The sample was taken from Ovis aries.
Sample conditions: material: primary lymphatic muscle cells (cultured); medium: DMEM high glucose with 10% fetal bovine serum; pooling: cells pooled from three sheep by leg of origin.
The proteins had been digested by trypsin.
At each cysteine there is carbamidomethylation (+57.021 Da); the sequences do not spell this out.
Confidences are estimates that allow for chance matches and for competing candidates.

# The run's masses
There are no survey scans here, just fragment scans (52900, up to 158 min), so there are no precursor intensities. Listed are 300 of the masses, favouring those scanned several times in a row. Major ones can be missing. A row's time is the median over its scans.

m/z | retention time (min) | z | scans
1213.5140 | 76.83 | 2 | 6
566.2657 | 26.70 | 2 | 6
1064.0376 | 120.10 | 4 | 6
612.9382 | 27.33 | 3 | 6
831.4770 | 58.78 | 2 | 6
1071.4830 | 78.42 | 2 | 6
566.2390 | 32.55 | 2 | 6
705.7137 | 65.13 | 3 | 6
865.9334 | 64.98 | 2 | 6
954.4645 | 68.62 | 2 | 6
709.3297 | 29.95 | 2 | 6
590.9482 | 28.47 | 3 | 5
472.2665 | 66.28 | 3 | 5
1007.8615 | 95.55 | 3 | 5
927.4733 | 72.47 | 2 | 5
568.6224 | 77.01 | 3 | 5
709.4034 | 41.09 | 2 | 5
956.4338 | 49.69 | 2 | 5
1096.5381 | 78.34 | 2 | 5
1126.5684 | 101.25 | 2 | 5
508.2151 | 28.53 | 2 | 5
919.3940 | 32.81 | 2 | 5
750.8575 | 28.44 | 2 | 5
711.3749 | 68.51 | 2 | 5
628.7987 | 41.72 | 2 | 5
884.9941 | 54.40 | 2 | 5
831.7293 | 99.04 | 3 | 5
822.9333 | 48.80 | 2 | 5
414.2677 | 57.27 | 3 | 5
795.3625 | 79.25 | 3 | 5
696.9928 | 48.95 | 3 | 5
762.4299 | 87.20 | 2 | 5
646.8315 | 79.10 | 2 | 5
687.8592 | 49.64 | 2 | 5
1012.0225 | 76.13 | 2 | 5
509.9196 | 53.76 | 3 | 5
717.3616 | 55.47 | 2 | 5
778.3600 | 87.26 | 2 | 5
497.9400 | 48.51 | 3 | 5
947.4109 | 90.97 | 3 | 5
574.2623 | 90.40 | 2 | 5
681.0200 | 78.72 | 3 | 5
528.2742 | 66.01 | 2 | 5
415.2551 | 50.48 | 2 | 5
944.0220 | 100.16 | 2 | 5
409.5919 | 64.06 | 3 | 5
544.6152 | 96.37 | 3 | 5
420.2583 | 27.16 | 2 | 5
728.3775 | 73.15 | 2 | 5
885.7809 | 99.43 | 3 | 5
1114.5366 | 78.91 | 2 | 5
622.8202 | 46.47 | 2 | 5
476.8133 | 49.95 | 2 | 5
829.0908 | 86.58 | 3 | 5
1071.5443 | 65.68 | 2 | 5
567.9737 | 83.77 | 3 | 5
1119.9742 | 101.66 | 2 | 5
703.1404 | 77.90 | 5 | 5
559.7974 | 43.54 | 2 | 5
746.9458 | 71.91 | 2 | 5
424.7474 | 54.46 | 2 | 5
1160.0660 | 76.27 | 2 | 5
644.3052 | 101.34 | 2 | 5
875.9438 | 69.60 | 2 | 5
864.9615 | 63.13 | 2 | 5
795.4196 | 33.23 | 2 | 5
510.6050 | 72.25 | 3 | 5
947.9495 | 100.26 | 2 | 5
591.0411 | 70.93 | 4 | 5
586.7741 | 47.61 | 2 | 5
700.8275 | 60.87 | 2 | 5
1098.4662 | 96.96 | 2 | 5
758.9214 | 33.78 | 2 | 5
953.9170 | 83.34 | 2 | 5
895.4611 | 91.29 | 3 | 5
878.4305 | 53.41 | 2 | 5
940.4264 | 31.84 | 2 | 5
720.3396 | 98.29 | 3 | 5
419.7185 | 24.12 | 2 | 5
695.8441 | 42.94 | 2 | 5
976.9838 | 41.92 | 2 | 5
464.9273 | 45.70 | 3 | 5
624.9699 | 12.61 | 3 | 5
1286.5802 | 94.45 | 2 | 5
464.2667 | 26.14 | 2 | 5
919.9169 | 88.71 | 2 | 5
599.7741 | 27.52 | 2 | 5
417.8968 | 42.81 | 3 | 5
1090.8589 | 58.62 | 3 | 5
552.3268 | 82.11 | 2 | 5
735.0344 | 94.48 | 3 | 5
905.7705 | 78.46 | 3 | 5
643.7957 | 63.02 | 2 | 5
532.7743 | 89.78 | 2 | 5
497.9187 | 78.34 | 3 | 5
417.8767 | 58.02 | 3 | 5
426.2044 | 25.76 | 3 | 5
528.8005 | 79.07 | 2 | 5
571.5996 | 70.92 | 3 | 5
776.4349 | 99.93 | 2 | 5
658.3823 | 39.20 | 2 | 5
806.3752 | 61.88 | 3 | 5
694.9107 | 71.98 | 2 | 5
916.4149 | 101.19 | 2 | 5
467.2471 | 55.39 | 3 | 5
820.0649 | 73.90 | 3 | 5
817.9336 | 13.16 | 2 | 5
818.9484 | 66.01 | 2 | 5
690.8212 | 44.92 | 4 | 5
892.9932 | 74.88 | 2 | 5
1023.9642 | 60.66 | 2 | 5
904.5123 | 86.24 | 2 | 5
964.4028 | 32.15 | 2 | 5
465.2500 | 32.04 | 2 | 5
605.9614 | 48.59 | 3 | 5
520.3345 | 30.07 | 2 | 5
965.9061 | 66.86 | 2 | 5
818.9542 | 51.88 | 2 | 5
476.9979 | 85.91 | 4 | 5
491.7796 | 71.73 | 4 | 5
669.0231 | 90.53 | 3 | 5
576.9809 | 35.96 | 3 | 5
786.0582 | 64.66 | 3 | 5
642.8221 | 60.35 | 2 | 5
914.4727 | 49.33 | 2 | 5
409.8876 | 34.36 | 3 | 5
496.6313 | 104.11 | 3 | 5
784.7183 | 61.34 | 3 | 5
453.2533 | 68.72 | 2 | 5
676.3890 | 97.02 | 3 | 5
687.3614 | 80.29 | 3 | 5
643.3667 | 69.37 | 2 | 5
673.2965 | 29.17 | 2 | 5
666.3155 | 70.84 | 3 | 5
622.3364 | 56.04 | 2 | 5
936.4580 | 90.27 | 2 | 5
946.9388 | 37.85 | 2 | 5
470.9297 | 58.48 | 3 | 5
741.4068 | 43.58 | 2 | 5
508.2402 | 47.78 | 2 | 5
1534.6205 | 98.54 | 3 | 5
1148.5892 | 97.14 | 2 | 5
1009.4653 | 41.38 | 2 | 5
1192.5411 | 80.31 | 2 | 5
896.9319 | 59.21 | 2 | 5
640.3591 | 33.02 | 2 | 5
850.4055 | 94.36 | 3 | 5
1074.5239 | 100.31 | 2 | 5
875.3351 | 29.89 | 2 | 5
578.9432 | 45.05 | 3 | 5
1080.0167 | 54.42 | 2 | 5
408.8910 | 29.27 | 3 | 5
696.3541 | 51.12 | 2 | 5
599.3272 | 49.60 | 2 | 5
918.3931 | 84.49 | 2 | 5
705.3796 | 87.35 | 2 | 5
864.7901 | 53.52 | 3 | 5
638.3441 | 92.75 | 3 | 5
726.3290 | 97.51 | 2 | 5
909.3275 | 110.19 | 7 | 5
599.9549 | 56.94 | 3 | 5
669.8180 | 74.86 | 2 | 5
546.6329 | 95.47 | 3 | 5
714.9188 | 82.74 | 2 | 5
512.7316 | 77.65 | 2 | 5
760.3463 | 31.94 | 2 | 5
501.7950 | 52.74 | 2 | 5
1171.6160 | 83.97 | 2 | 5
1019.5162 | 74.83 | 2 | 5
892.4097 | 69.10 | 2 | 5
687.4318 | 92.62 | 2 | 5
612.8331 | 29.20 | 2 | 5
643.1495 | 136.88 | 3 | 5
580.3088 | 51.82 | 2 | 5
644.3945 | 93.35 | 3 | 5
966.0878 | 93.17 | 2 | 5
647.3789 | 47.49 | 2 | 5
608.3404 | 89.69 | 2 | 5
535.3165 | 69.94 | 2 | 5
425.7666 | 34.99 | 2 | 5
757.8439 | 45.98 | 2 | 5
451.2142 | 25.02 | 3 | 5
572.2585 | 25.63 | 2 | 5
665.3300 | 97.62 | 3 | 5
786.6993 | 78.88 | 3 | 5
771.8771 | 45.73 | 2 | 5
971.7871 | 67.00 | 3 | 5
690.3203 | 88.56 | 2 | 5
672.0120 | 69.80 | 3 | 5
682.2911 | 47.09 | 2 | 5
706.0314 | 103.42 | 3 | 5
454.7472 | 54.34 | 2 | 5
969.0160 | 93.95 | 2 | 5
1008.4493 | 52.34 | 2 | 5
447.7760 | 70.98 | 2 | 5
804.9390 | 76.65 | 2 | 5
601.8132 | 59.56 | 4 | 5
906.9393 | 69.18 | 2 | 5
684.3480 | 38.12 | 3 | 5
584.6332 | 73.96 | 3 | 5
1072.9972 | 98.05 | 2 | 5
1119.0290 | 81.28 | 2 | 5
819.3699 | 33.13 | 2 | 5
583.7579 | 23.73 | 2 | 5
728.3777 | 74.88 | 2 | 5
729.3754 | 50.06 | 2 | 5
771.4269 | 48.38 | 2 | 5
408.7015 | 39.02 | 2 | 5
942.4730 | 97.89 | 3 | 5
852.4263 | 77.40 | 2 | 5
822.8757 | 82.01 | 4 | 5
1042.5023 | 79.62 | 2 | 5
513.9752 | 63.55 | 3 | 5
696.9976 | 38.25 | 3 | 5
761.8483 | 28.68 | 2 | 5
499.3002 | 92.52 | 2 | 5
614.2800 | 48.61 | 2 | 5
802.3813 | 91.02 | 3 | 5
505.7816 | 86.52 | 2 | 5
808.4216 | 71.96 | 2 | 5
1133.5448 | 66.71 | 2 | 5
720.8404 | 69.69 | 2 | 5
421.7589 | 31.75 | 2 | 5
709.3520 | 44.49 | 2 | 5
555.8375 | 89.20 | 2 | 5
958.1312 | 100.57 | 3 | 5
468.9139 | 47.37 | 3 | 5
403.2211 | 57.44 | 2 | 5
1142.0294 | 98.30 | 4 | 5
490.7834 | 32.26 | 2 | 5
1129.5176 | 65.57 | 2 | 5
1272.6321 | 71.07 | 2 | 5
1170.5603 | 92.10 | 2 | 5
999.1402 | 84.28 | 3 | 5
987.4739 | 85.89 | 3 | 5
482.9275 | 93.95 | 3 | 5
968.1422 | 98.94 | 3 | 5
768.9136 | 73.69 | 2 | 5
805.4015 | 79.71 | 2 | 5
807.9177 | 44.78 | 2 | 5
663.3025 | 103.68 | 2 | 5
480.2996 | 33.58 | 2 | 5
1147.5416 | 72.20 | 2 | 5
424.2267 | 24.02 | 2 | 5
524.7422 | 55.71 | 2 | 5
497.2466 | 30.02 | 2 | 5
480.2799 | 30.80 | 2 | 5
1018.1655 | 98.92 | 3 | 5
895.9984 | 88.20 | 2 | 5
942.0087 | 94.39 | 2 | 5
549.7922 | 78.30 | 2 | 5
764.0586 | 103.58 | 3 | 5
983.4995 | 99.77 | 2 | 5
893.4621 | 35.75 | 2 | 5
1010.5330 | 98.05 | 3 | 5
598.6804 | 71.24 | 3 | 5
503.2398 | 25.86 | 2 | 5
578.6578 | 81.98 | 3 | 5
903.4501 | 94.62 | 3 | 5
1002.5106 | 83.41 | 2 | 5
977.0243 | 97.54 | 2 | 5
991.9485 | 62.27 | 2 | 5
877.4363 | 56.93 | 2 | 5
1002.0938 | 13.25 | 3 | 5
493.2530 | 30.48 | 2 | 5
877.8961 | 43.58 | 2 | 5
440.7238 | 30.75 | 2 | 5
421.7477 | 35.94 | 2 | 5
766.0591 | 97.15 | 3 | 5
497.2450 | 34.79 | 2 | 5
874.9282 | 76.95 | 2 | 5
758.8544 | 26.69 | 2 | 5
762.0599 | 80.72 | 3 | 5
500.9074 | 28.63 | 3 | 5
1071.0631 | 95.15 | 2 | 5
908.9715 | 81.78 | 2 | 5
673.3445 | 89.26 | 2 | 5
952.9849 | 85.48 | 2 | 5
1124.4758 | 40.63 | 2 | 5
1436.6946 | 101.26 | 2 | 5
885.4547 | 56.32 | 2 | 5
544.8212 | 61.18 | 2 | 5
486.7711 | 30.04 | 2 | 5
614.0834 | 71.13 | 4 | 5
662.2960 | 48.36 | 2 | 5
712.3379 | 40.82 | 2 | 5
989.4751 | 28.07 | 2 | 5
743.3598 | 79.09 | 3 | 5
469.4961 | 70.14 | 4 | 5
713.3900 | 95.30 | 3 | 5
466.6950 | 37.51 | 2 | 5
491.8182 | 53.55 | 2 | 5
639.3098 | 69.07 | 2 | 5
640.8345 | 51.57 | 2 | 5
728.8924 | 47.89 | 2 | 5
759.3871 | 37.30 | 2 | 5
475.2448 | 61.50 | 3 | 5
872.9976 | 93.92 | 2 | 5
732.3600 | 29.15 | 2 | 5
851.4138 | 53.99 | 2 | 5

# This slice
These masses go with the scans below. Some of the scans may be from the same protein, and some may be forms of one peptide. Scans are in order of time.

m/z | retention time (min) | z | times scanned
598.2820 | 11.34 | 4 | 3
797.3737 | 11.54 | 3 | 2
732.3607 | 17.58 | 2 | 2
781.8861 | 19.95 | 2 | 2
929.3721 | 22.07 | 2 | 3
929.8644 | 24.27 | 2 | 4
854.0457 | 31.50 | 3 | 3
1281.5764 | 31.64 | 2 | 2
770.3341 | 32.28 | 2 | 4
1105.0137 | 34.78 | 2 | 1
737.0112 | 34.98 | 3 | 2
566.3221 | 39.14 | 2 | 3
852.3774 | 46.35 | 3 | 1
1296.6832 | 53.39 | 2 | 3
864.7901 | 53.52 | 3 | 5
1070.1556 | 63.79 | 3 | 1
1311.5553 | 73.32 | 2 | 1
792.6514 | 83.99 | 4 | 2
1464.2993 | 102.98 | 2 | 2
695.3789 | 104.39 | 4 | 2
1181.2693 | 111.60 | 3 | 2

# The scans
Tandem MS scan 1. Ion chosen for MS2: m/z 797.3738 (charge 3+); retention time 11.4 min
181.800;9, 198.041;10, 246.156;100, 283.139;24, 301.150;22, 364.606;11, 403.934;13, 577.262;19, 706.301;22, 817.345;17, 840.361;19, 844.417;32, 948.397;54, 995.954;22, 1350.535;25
Marked peaks:
y2: 246.156
y8: 948.397
y12: 1350.535
b3-18: 283.139
b3: 301.150
y6: 706.301
y18(2+): 995.954
y5: 577.262
y7-17: 817.345
Possible identities:
  ATQVGEKPTKDESANQEESDAR - fairly confident, 90%
Source protein: Vasodilator stimulated phosphoprotein (VASP, A0AC11B9K8)

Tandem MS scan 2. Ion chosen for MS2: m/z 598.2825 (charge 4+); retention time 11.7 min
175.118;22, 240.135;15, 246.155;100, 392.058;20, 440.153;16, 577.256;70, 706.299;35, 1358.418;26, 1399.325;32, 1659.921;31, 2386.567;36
The same neutral mass as scan 1, at another charge and at about the same time. Recurring here: that scan's y2, y5 and y6.
Marked peaks:
y2: 246.155
y5: 577.256
y6: 706.299
y1: 175.118
Possible identities:
  ATQVGEKPTKDESANQEESDAR - tentative, 60%
Source protein: Vasodilator stimulated phosphoprotein (VASP, A0AC11B9K8), if the peptide is right

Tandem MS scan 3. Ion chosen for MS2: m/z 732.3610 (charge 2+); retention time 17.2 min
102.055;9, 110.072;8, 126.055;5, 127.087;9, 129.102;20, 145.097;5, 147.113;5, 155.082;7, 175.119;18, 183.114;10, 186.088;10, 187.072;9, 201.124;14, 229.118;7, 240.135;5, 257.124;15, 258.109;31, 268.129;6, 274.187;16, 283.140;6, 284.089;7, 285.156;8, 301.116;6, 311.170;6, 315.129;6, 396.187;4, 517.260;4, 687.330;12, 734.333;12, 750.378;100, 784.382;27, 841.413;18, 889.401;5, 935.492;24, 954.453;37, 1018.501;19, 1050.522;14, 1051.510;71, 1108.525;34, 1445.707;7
Marked peaks:
y6: 750.378
y8: 935.492
y1: 175.119
y2: 274.187
a2: 201.124
y9: 1050.522
a1: 102.055
int VGQ: 285.156
b2: 229.118
int GQD: 301.116
b3-18: 268.129
b4-18: 396.187
Possible identities:
  EVGQDGKPSYEVR - confident, 99%
Source protein: Dipeptidyl peptidase 3 (DPP3, A0AC11B4H8)

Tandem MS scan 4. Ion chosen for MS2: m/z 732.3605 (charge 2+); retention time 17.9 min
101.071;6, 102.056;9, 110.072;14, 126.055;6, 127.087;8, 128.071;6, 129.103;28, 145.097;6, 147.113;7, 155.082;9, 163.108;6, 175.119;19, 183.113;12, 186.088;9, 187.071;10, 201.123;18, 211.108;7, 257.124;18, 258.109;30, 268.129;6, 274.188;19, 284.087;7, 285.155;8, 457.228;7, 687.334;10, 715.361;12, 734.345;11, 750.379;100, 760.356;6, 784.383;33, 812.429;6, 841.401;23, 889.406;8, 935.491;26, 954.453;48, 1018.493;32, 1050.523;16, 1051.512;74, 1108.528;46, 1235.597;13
Same precursor as scan 3. The peaks in common include that scan's y1, y2, y6, y8 and y9.
Marked peaks:
y6: 750.379
y8: 935.491
y2: 274.188
y1: 175.119
a2: 201.123
y9: 1050.523
y11: 1235.597
a1: 102.056
int VGQ: 285.155
b2-18: 211.108
b3-18: 268.129
immonium Q: 101.071
Possible identities:
  EVGQDGKPSYEVR - confident, 99%
Source protein: Dipeptidyl peptidase 3 (DPP3, A0AC11B4H8)

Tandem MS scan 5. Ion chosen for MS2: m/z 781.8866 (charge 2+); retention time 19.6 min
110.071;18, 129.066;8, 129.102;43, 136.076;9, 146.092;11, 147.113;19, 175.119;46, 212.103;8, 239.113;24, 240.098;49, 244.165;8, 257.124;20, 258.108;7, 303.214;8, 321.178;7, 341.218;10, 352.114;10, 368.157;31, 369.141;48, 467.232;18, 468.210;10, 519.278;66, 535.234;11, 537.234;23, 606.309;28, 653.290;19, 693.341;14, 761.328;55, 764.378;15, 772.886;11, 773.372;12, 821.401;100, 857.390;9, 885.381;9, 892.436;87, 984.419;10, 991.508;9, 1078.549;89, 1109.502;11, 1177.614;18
Marked peaks:
y9: 821.401
y12: 1078.549
y10: 892.436
y5: 519.278
b2-17: 240.098
b3-17: 369.141
y1-18: 129.102
b3-18: 368.157
y6: 606.309
b2-18: 239.113
b2: 257.124
y1: 147.113
y13: 1177.614
y8: 764.378
y7: 693.341
precursor-17(2+): 773.372
precursor-18(2+): 772.886
b4-17: 468.210
y11: 991.508
int AG: 129.066
int QE: 258.108
y3: 321.178
Possible identities:
  QQEVSVAGASSPTSSK - confident, 99%
Source protein: Golgi resident protein GCP60 (JEQ12_003605, A0A6P3TU99)

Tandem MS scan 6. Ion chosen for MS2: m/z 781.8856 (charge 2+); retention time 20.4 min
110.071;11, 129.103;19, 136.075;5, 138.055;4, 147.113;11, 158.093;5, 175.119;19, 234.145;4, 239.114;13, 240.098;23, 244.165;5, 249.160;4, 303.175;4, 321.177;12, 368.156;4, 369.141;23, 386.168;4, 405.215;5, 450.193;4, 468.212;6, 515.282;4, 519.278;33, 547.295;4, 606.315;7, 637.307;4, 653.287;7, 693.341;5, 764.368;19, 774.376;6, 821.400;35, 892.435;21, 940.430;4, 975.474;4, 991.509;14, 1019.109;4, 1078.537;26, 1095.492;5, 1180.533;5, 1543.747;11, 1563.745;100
The same precursor as scan 5. Shared peaks include scan 5's y3, y5, y6, y7, y9, y10, y11 and y12.
Marked peaks:
y9: 821.400
y5: 519.278
y12: 1078.537
b3-17: 369.141
b2-17: 240.098
y10: 892.435
y1-18: 129.103
y11: 991.509
b2-18: 239.114
y3: 321.177
y1: 147.113
y6: 606.315
b4-17: 468.212
y7: 693.341
b10-17: 940.430
b3: 386.168
y2: 234.145
b3-18: 368.156
Possible identities:
  QQEVSVAGASSPTSSK - confident, 99%
Source protein: Golgi resident protein GCP60 (JEQ12_003605, A0A6P3TU99)

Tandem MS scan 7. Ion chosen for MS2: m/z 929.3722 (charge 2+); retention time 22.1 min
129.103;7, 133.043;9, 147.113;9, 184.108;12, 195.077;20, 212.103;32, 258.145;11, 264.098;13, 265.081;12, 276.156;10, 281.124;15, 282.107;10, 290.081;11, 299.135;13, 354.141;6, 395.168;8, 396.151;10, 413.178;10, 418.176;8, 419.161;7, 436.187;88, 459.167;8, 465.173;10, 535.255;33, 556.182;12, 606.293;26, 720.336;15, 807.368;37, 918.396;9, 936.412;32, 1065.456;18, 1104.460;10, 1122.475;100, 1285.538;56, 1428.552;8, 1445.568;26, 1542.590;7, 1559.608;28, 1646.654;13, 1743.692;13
Marked peaks:
y10: 1122.475
y3: 436.187
y11: 1285.538
y7: 807.368
y4: 535.255
y8: 936.412
b2: 212.103
y13: 1559.608
y12: 1445.568
y5: 606.293
b2-17: 195.077
y9: 1065.456
y6: 720.336
b3-18: 281.124
y14: 1646.654
b3: 299.135
y15: 1743.692
b5-17: 556.182
a2: 184.108
y2-18: 258.145
int CE: 290.081
y10-18: 1104.460
b4: 413.178
b4-17: 396.151
b3-17: 282.107
y2: 276.156
y1: 147.113
immonium C(cam): 133.043
y8-18: 918.396
y3-18: 418.176
b4-18: 395.168
y12-17: 1428.552
int PSNC: 459.167
y1-18: 129.103
y3-17: 419.161
y13-17: 1542.590
Possible identities:
  NPSNCYGEESNAVCEK - confident, 99%
Source protein: Alpha-2-macroglobulin (A2M, Q7SIH1, Bos taurus), a common contaminant

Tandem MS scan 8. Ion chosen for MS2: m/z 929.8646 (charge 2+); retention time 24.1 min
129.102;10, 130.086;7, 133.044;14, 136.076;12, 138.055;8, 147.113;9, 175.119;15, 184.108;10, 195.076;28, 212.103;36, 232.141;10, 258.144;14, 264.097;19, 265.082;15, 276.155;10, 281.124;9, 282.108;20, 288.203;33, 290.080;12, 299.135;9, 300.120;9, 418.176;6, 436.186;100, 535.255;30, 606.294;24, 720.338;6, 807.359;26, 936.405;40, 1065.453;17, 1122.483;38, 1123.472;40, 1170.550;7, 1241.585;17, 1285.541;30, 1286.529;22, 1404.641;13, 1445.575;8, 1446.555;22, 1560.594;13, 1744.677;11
Relative to scan 7, the neutral mass is about 0.98 Da heavier. The peaks in common include scan 7's y5, y6, y7, y8, y9, y10, y11 and y12. Shifted by that mass: that scan's y13 to 1560.594, y15 to 1744.677.
Marked peaks:
y3: 436.186
y8: 936.405
y10: 1122.483
b2: 212.103
y4: 535.255
y11: 1285.541
b2-17: 195.076
y7: 807.359
y5: 606.294
b3-17: 282.108
y9: 1065.453
immonium C(cam): 133.044
y2-18: 258.144
y13: 1560.594
int CE: 290.080
immonium Y: 136.076
y15: 1744.677
y2: 276.155
a2: 184.108
y1-18: 129.102
y1: 147.113
b3-18: 281.124
b3: 299.135
int PSN[+0.9840]: 300.120
y12: 1445.575
y1-17: 130.086
y6: 720.338
y3-18: 418.176
Possible identities:
  NPSN[+0.9840]CYGEESNAVCEK - fairly confident, 95%
Source protein: Alpha-2-macroglobulin (A2M, Q7SIH1, Bos taurus), a common contaminant

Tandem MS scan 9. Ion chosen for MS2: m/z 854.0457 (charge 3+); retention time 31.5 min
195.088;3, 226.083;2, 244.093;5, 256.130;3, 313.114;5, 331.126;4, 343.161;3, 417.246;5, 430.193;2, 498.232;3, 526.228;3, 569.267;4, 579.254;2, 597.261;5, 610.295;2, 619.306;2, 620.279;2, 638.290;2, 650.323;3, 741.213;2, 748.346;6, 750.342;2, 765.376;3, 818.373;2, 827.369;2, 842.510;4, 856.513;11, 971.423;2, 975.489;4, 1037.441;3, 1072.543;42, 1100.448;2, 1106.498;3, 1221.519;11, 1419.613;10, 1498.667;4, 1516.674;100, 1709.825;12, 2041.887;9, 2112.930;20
Marked peaks:
y14: 1516.674
y20: 2112.930
y11: 1221.519
y13: 1419.613
y19: 2041.887
y6: 748.346
y3: 417.246
b3-18: 244.093
b4-18: 331.126
y14-18: 1498.667
y21(2+): 1106.498
y9: 1037.441
b7: 620.279
y14-17(2+): 750.342
b20(2+): 971.423
y15-18(2+): 818.373
y15(2+): 827.369
b5-18: 430.193
y5: 619.306
Possible identities:
  SSSSVATSEAHPPTPSSSDESDLER - confident, 99%
Source protein: Vasodilator stimulated phosphoprotein (VASP, A0AC11B9K8)

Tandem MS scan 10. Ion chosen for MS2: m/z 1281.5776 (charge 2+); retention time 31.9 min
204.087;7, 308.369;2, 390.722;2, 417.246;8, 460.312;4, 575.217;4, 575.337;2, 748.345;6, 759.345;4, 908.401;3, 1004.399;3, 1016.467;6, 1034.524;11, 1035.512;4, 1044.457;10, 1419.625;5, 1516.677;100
Marked peaks:
y14: 1516.677
b11: 1044.457
y3: 417.246
a11: 1016.467
y6: 748.345
y13: 1419.625
Possible identities:
  SSSSVATSEAHPPTPSSSDESDLER at M+2 - tentative, 60%
Source protein: Vasodilator stimulated phosphoprotein (VASP, A0AC11B9K8), if the peptide is right

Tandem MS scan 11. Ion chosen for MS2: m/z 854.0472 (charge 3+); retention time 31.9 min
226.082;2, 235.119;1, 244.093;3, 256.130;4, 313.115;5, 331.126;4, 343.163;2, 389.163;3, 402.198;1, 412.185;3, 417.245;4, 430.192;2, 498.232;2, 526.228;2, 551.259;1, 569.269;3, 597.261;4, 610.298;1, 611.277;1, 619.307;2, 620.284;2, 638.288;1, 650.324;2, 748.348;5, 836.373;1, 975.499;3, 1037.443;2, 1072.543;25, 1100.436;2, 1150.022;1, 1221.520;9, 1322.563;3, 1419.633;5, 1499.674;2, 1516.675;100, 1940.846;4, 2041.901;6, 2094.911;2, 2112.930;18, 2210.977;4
The same precursor as scan 9 and at about the same time. The peaks in common include that scan's y5, y6, y9, y11, y13, y14, y19 and y20.
Marked peaks:
y14: 1516.675
y20: 2112.930
y11: 1221.520
y19: 2041.901
y13: 1419.633
y6: 748.348
y18: 1940.846
y3: 417.245
b4-18: 331.126
b3-18: 244.093
y12: 1322.563
y5: 619.307
y20-18: 2094.911
b7: 620.284
y14-17: 1499.674
b5-18: 430.192
y9: 1037.443
y11(2+): 611.277
y22(2+): 1150.022
b9: 836.373
int HP: 235.119
Possible identities:
  SSSSVATSEAHPPTPSSSDESDLER - confident, 99%
Source protein: Vasodilator stimulated phosphoprotein (VASP, A0AC11B9K8)

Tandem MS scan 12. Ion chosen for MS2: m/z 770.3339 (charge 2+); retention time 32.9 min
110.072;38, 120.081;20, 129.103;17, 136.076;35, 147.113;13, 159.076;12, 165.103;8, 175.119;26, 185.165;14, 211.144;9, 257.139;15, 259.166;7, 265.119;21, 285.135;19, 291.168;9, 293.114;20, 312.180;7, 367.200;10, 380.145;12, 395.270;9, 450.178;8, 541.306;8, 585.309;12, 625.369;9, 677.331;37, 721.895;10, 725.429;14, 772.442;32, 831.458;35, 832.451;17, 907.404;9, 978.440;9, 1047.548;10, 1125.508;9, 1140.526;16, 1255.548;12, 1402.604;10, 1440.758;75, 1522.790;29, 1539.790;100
Marked peaks:
immonium H: 110.072
immonium Y: 136.076
y1: 175.119
immonium F: 120.081
b2: 285.135
y10: 1140.526
a2: 257.139
y11: 1255.548
y12: 1402.604
y8-18: 978.440
y2: 312.180
Possible identities:
  HFDGSYSTFGEHR - fairly confident, 90%
Source protein: Alpha-2-macroglobulin (A2M, Q7SIH1, Bos taurus), a common contaminant

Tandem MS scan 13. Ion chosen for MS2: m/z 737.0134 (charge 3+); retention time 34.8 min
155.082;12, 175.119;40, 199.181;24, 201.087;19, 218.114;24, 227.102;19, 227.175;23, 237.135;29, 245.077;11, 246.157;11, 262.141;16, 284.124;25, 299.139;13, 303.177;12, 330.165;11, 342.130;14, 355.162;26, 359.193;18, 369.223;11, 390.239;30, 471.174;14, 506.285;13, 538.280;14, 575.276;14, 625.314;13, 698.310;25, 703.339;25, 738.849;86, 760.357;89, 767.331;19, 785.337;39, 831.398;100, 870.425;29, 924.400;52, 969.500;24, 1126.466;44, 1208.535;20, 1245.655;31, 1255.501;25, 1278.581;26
Marked peaks:
y9: 831.398
y8: 760.357
b10: 924.400
y1: 175.119
int EQP: 355.162
int EPG: 284.124
y7: 703.339
b8: 698.310
y5: 575.276
b2: 155.082
y2: 246.157
Possible identities:
  GPGTAGEQPEPGEAVAGGAAEEAR at M+1 - fairly confident, 90%
Source protein: Golgi resident protein GCP60 (JEQ12_003605, A0A6P3TU99)

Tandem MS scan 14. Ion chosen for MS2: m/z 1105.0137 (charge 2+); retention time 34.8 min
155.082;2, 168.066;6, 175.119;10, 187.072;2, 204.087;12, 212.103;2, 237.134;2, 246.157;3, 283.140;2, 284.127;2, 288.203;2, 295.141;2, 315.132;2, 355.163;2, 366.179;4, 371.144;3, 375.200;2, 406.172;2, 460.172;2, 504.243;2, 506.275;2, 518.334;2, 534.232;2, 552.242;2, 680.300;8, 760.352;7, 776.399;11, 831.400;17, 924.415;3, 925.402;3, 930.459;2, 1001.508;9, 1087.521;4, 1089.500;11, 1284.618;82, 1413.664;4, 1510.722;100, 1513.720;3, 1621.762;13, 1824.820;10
Marked peaks:
y16: 1510.722
y14: 1284.618
y9: 831.400
y17-17: 1621.762
y19: 1824.820
y1: 175.119
y11: 1001.508
b8-18: 680.300
y8: 760.352
y15: 1413.664
b5-18: 366.179
b10: 924.415
y2: 246.157
y10: 930.459
int GEQ: 315.132
b4-18: 295.141
y3: 375.200
b7-18: 552.242
b2: 155.082
b3: 212.103
int GE: 187.072
y4: 504.243
int EPG: 284.127
int EQP: 355.163
Possible identities:
  GPGTAGEQPEPGEAVAGGAAEEAR at M+1 - confident, 99%
Source protein: Golgi resident protein GCP60 (JEQ12_003605, A0A6P3TU99)

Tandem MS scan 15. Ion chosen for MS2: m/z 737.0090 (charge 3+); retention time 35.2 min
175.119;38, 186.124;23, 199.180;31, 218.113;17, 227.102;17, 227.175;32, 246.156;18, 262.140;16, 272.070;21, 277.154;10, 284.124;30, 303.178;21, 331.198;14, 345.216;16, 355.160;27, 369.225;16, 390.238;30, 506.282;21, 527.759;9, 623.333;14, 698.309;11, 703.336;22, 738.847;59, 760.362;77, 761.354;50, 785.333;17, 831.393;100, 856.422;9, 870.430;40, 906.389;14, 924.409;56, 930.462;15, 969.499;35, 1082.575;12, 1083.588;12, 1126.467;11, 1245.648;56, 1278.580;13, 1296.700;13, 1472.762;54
Marked peaks:
y9: 831.393
y8: 760.362
b10: 924.409
y1: 175.119
int EPG: 284.124
int EQP: 355.160
y7: 703.336
y2: 246.156
y10: 930.462
b10-18: 906.389
b8: 698.309
Possible identities:
  GPGTAGEQPEPGEAVAGGAAEEAR at M+1 - fairly confident, 90%
Source protein: Golgi resident protein GCP60 (JEQ12_003605, A0A6P3TU99)

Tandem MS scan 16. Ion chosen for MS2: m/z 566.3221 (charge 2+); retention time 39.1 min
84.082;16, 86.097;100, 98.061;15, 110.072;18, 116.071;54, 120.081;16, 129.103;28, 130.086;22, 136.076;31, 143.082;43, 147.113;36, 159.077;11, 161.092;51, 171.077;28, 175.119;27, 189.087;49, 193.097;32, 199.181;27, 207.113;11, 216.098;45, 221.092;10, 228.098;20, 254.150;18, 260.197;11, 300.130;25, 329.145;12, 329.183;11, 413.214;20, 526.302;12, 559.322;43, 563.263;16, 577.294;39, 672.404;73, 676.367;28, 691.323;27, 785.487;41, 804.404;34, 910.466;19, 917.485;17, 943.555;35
Marked peaks:
immonium L/I: 86.097
y6: 672.404
a2: 161.092
b2: 189.087
y5: 559.322
y7: 785.487
y1: 147.113
y9: 943.555
y1-18: 129.103
b2-18: 171.077
int NNA: 300.130
y1-17: 130.086
int LNNA: 413.214
b3-18: 228.098
immonium K-17: 84.082
b4-18: 329.145
y2: 260.197
int TG: 159.077
Possible identities:
  STGTLLNNAIK - confident, 99%
Source protein: Alpha-2-macroglobulin (A2M, Q7SIH1, Bos taurus), a common contaminant

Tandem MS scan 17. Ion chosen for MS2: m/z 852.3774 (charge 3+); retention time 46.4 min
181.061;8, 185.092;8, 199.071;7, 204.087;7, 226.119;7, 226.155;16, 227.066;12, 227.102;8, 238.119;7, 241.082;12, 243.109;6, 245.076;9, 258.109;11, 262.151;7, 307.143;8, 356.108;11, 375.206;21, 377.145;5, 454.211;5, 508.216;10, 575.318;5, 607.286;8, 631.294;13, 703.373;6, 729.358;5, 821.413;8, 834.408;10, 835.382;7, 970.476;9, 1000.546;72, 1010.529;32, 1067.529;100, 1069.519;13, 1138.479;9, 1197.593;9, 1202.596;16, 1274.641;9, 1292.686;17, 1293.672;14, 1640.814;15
Marked peaks:
y9: 1067.529
y11: 1292.686
y5: 631.294
b2-18: 227.066
b3-18: 356.108
y8: 970.476
b2: 245.076
y5-18(2+): 307.143
Possible identities:
  EDEEDDDDVVTPKPPIEPEEEK at M+1 - tentative, 60%
Source protein: Cytoplasmic dynein 1 intermediate chain 2 (JEQ12_009527, A0A836D5H2), if the peptide is right

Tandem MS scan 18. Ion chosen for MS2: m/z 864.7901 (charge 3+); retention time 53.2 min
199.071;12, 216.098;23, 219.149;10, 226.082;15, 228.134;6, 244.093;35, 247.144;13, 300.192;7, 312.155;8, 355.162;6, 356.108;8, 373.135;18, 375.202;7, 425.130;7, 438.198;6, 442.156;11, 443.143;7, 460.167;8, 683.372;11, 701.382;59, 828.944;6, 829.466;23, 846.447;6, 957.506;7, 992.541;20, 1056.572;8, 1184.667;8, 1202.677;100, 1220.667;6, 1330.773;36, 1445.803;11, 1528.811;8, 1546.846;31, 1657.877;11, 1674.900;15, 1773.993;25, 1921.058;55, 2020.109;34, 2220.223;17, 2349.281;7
Marked peaks:
y10: 1202.677
y6: 701.382
y16: 1921.058
y11: 1330.773
b2: 244.093
y17: 2020.109
y13: 1546.846
a2: 216.098
y8: 992.541
b3: 373.135
y19: 2220.223
y14: 1674.900
b2-18: 226.082
int VF: 247.144
y6-18: 683.372
b4-18: 442.156
y12: 1445.803
y14-17: 1657.877
int VF-28: 219.149
b3-17: 356.108
y10-18: 1184.667
b4: 460.167
b4-17: 443.143
int FVQ: 375.202
y20: 2349.281
int SLV: 300.192
int PEQ: 355.162
y14-18(2+): 828.944
int VQ: 228.134
Possible identities:
  NEESLVFVQTDKPIYKPEQTVK - confident, 99%
Source protein: Alpha-2-macroglobulin (A2M, Q7SIH1, Bos taurus), a common contaminant

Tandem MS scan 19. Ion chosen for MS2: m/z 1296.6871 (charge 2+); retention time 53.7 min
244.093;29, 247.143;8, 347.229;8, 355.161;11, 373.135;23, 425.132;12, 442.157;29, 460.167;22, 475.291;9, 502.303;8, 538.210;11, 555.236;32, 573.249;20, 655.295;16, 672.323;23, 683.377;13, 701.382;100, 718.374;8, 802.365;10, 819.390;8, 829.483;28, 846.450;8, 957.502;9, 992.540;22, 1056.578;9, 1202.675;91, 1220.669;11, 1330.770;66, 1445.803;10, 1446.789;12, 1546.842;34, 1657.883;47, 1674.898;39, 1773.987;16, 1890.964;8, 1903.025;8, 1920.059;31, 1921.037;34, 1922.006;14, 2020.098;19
The same neutral mass as scan 18, at another charge. Shared peaks include that scan's y8, y10, y11, y12, y13, y14, y16 and y17.
Marked peaks:
y6: 701.382
y10: 1202.675
y11: 1330.770
y14-17: 1657.883
y14: 1674.898
y13: 1546.842
y16: 1921.037
b5-18: 555.236
b2: 244.093
b4-18: 442.157
y7: 829.483
b3: 373.135
b6: 672.323
b4: 460.167
y8: 992.540
b5: 573.249
y17: 2020.098
y15: 1773.987
b6-17: 655.295
y6-18: 683.377
int PEQ: 355.161
b7-17: 802.365
y12: 1445.803
y4: 475.291
b7: 819.390
y16-18: 1903.025
int KPIY: 502.303
int VF: 247.143
y3: 347.229
Possible identities:
  NEESLVFVQTDKPIYKPEQTVK - confident, 99%
Source protein: Alpha-2-macroglobulin (A2M, Q7SIH1, Bos taurus), a common contaminant

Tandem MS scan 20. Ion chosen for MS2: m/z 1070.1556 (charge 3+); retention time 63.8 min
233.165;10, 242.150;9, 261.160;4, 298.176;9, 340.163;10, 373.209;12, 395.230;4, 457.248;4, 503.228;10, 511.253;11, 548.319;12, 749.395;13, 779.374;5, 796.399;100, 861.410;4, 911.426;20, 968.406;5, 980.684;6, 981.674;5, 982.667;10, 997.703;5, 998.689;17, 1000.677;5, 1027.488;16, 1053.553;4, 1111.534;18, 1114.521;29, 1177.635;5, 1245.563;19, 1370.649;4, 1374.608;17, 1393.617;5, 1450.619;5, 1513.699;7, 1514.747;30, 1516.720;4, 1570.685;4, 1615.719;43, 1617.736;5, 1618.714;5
Marked peaks:
y6: 796.399
y7: 911.426
b25-18(2+): 1245.563
y9: 1111.534
b5-17: 511.253
int PNQY: 503.228
int PNQ: 340.163
b2: 242.150
b15-17: 1450.619
y6-17: 779.374
y15-18(2+): 861.410
Possible identities:
  QLSQAAATNHSADDGVAAEEESLDPNQYFK at M+2 - tentative, 55%
Source protein: Lysine--tRNA ligase (JEQ12_004804, A0A836A0B1), if the peptide is right

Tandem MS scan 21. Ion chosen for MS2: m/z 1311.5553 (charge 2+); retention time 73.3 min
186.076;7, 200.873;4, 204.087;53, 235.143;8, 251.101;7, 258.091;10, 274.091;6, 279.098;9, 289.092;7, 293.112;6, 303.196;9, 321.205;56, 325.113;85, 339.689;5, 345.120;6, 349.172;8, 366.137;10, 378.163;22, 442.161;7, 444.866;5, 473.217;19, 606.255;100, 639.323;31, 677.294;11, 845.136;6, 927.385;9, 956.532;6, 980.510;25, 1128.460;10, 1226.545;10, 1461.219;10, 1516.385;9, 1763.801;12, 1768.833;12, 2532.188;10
Marked peaks:
y5: 606.255
b3: 378.163
int PCSK: 473.217
y6: 677.294
y11: 1226.545
y8: 927.385
a2: 235.143
y3: 349.172
int YDY: 442.161
int PCS: 345.120
Possible identities:
  VYDYYETDEFAVAEYSAPCSKD - fairly confident, 90%
Source protein: Alpha-2-macroglobulin (A2M, Q7SIH1, Bos taurus), a common contaminant

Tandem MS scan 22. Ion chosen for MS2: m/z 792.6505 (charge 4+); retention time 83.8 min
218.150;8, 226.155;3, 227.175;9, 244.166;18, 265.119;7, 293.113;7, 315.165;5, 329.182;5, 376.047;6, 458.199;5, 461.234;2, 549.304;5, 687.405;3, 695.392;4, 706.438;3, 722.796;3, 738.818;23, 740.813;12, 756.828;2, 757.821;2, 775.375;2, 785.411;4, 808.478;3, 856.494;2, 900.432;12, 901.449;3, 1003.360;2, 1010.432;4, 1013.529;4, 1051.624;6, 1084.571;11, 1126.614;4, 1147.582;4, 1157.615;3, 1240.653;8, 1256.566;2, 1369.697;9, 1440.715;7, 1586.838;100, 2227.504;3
Marked peaks:
y2: 218.150
b3: 329.182
b11: 1126.614
b10: 1013.529
Possible identities:
  QLSLLANGSELHIGSVRYEDTGAYTCIAK at M+1 - tentative, 60%
Source protein: Follistatin like 4 (FSTL4, A0AC11CDU5), if the peptide is right

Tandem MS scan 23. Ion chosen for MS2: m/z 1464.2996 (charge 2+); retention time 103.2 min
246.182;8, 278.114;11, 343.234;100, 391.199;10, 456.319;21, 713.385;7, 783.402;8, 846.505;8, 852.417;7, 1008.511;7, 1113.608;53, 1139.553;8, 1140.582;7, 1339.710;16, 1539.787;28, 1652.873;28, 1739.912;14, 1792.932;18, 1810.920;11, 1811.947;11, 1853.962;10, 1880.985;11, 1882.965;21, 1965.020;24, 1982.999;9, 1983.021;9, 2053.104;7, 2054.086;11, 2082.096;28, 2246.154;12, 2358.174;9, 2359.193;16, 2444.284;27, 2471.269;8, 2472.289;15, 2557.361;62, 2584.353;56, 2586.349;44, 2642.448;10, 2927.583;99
Marked peaks:
y3: 343.234
precursor: 2927.583
b10: 1113.608
b14: 1539.787
b20: 2082.096
b15: 1652.873
a23: 2444.284
b19-18: 1965.020
y4: 456.319
b17-18: 1792.932
b22: 2359.193
b12: 1339.710
b23: 2472.289
b16: 1739.912
int YN: 278.114
b17: 1810.920
a20: 2054.086
y24: 2642.448
int YNL: 391.199
b19: 1983.021
y7: 846.505
y2: 246.182
b7: 713.385
Possible identities:
  AVDQSVLLMRPEAELSAATVYNLLPVK - confident, 99%
Source protein: Alpha-2-macroglobulin (A2M, Q7SIH1, Bos taurus), a common contaminant

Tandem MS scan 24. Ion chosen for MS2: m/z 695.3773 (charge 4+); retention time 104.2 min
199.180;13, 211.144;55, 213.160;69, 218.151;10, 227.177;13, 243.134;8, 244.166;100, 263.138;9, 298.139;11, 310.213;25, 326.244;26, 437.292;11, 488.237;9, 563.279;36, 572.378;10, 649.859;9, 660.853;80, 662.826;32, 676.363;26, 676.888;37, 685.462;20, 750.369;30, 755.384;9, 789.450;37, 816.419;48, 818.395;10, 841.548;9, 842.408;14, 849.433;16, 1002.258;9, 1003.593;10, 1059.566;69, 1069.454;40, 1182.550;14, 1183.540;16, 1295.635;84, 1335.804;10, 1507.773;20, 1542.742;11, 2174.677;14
Marked peaks:
y2: 244.166
b2: 213.160
y9: 1059.566
y6: 750.369
b3: 326.244
int LVP: 310.213
b13: 1507.773
y7: 849.433
y4: 488.237
Possible identities:
  IVLLDESFHPLNELVPLVYVEDPK - fairly confident, 90%
Source protein: Alpha-2-macroglobulin (A2M, Q7SIH1, Bos taurus), a common contaminant

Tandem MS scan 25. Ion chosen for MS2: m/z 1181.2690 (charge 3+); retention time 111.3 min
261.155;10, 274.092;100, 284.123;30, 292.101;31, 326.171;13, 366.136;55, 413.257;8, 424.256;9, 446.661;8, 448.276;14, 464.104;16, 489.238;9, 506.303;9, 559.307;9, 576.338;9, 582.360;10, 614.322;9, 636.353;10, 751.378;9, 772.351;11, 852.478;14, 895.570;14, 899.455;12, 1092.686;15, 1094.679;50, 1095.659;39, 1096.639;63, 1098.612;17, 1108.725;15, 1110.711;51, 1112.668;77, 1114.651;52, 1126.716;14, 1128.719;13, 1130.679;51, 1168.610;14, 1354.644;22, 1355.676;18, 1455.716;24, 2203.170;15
Marked peaks:
y13: 1455.716
y12: 1354.644
y4: 448.276
y7: 852.478
y10: 1168.610
b8: 895.570
y5: 576.338
y5-17: 559.307
Possible identities:
  LLLQQVSLPEVPGEYSM[+15.9949]SVTGEGCVYLQTSLK - tentative, 55%
Source protein: Alpha-2-macroglobulin (A2M, Q7SIH1, Bos taurus), a common contaminant, if the peptide is right

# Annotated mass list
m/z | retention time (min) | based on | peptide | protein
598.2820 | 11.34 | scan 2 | ATQVGEKPTKDESANQEESDAR (uncertain) | VASP, if the peptide is right
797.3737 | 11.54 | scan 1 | ATQVGEKPTKDESANQEESDAR | VASP
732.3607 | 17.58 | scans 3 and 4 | EVGQDGKPSYEVR | DPP3
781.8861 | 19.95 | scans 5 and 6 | QQEVSVAGASSPTSSK | Golgi resident protein GCP60 (A0A6P3TU99)
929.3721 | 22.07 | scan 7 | NPSNCYGEESNAVCEK | A2M of Bos taurus, a contaminant
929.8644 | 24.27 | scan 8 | NPSN[+0.9840]CYGEESNAVCEK | A2M of Bos taurus, a contaminant
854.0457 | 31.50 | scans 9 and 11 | SSSSVATSEAHPPTPSSSDESDLER | VASP
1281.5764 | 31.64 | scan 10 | SSSSVATSEAHPPTPSSSDESDLER at M+2 (uncertain) | VASP, if the peptide is right
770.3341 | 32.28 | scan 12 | HFDGSYSTFGEHR | A2M of Bos taurus, a contaminant
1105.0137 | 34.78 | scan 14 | GPGTAGEQPEPGEAVAGGAAEEAR at M+1 | Golgi resident protein GCP60 (A0A6P3TU99)
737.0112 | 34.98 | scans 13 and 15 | GPGTAGEQPEPGEAVAGGAAEEAR at M+1 | Golgi resident protein GCP60 (A0A6P3TU99)
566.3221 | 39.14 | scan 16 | STGTLLNNAIK | A2M of Bos taurus, a contaminant
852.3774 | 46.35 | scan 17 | EDEEDDDDVVTPKPPIEPEEEK at M+1 (uncertain) | Cytoplasmic dynein 1 intermediate chain 2 (A0A836D5H2), if the peptide is right
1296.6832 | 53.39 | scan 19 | NEESLVFVQTDKPIYKPEQTVK | A2M of Bos taurus, a contaminant
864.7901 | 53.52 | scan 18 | NEESLVFVQTDKPIYKPEQTVK | A2M of Bos taurus, a contaminant
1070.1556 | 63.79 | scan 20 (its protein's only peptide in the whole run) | QLSQAAATNHSADDGVAAEEESLDPNQYFK at M+2 (uncertain) | Lysine--tRNA ligase (A0A836A0B1), if the peptide is right (rests on one peptide)
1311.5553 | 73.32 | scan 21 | VYDYYETDEFAVAEYSAPCSKD | A2M of Bos taurus, a contaminant
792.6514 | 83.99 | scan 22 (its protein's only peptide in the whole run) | QLSLLANGSELHIGSVRYEDTGAYTCIAK at M+1 (uncertain) | FSTL4, if the peptide is right (rests on one peptide)
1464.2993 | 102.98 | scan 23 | AVDQSVLLMRPEAELSAATVYNLLPVK | A2M of Bos taurus, a contaminant
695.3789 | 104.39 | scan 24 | IVLLDESFHPLNELVPLVYVEDPK | A2M of Bos taurus, a contaminant
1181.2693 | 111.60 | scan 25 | LLLQQVSLPEVPGEYSM[+15.9949]SVTGEGCVYLQTSLK (uncertain) | A2M of Bos taurus, a contaminant, if the peptide is right

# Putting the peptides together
- Scans 1, 9 and 11: 2 peptides of Vasodilator stimulated phosphoprotein (VASP, A0AC11B9K8). These scans cover residues 320-341 and 365-389 of its 423 residues. Scans 2 and 10 may belong here too.
- Scans 5, 6, 13, 14 and 15: 2 peptides of Golgi resident protein GCP60 (JEQ12_003605, A0A6P3TU99). These scans cover residues 50-73 and 307-322 of its 528 residues.
- Scans 7, 8, 12, 16, 18, 19, 21, 23 and 24: 7 peptides of Alpha-2-macroglobulin (A2M, Q7SIH1, Bos taurus), a common contaminant. These scans cover residues 124-145, 148-171, 274-289, 599-625, 1057-1069, 1119-1129 and 1485-1506 of its 1510 residues. Scan 25 may belong here too.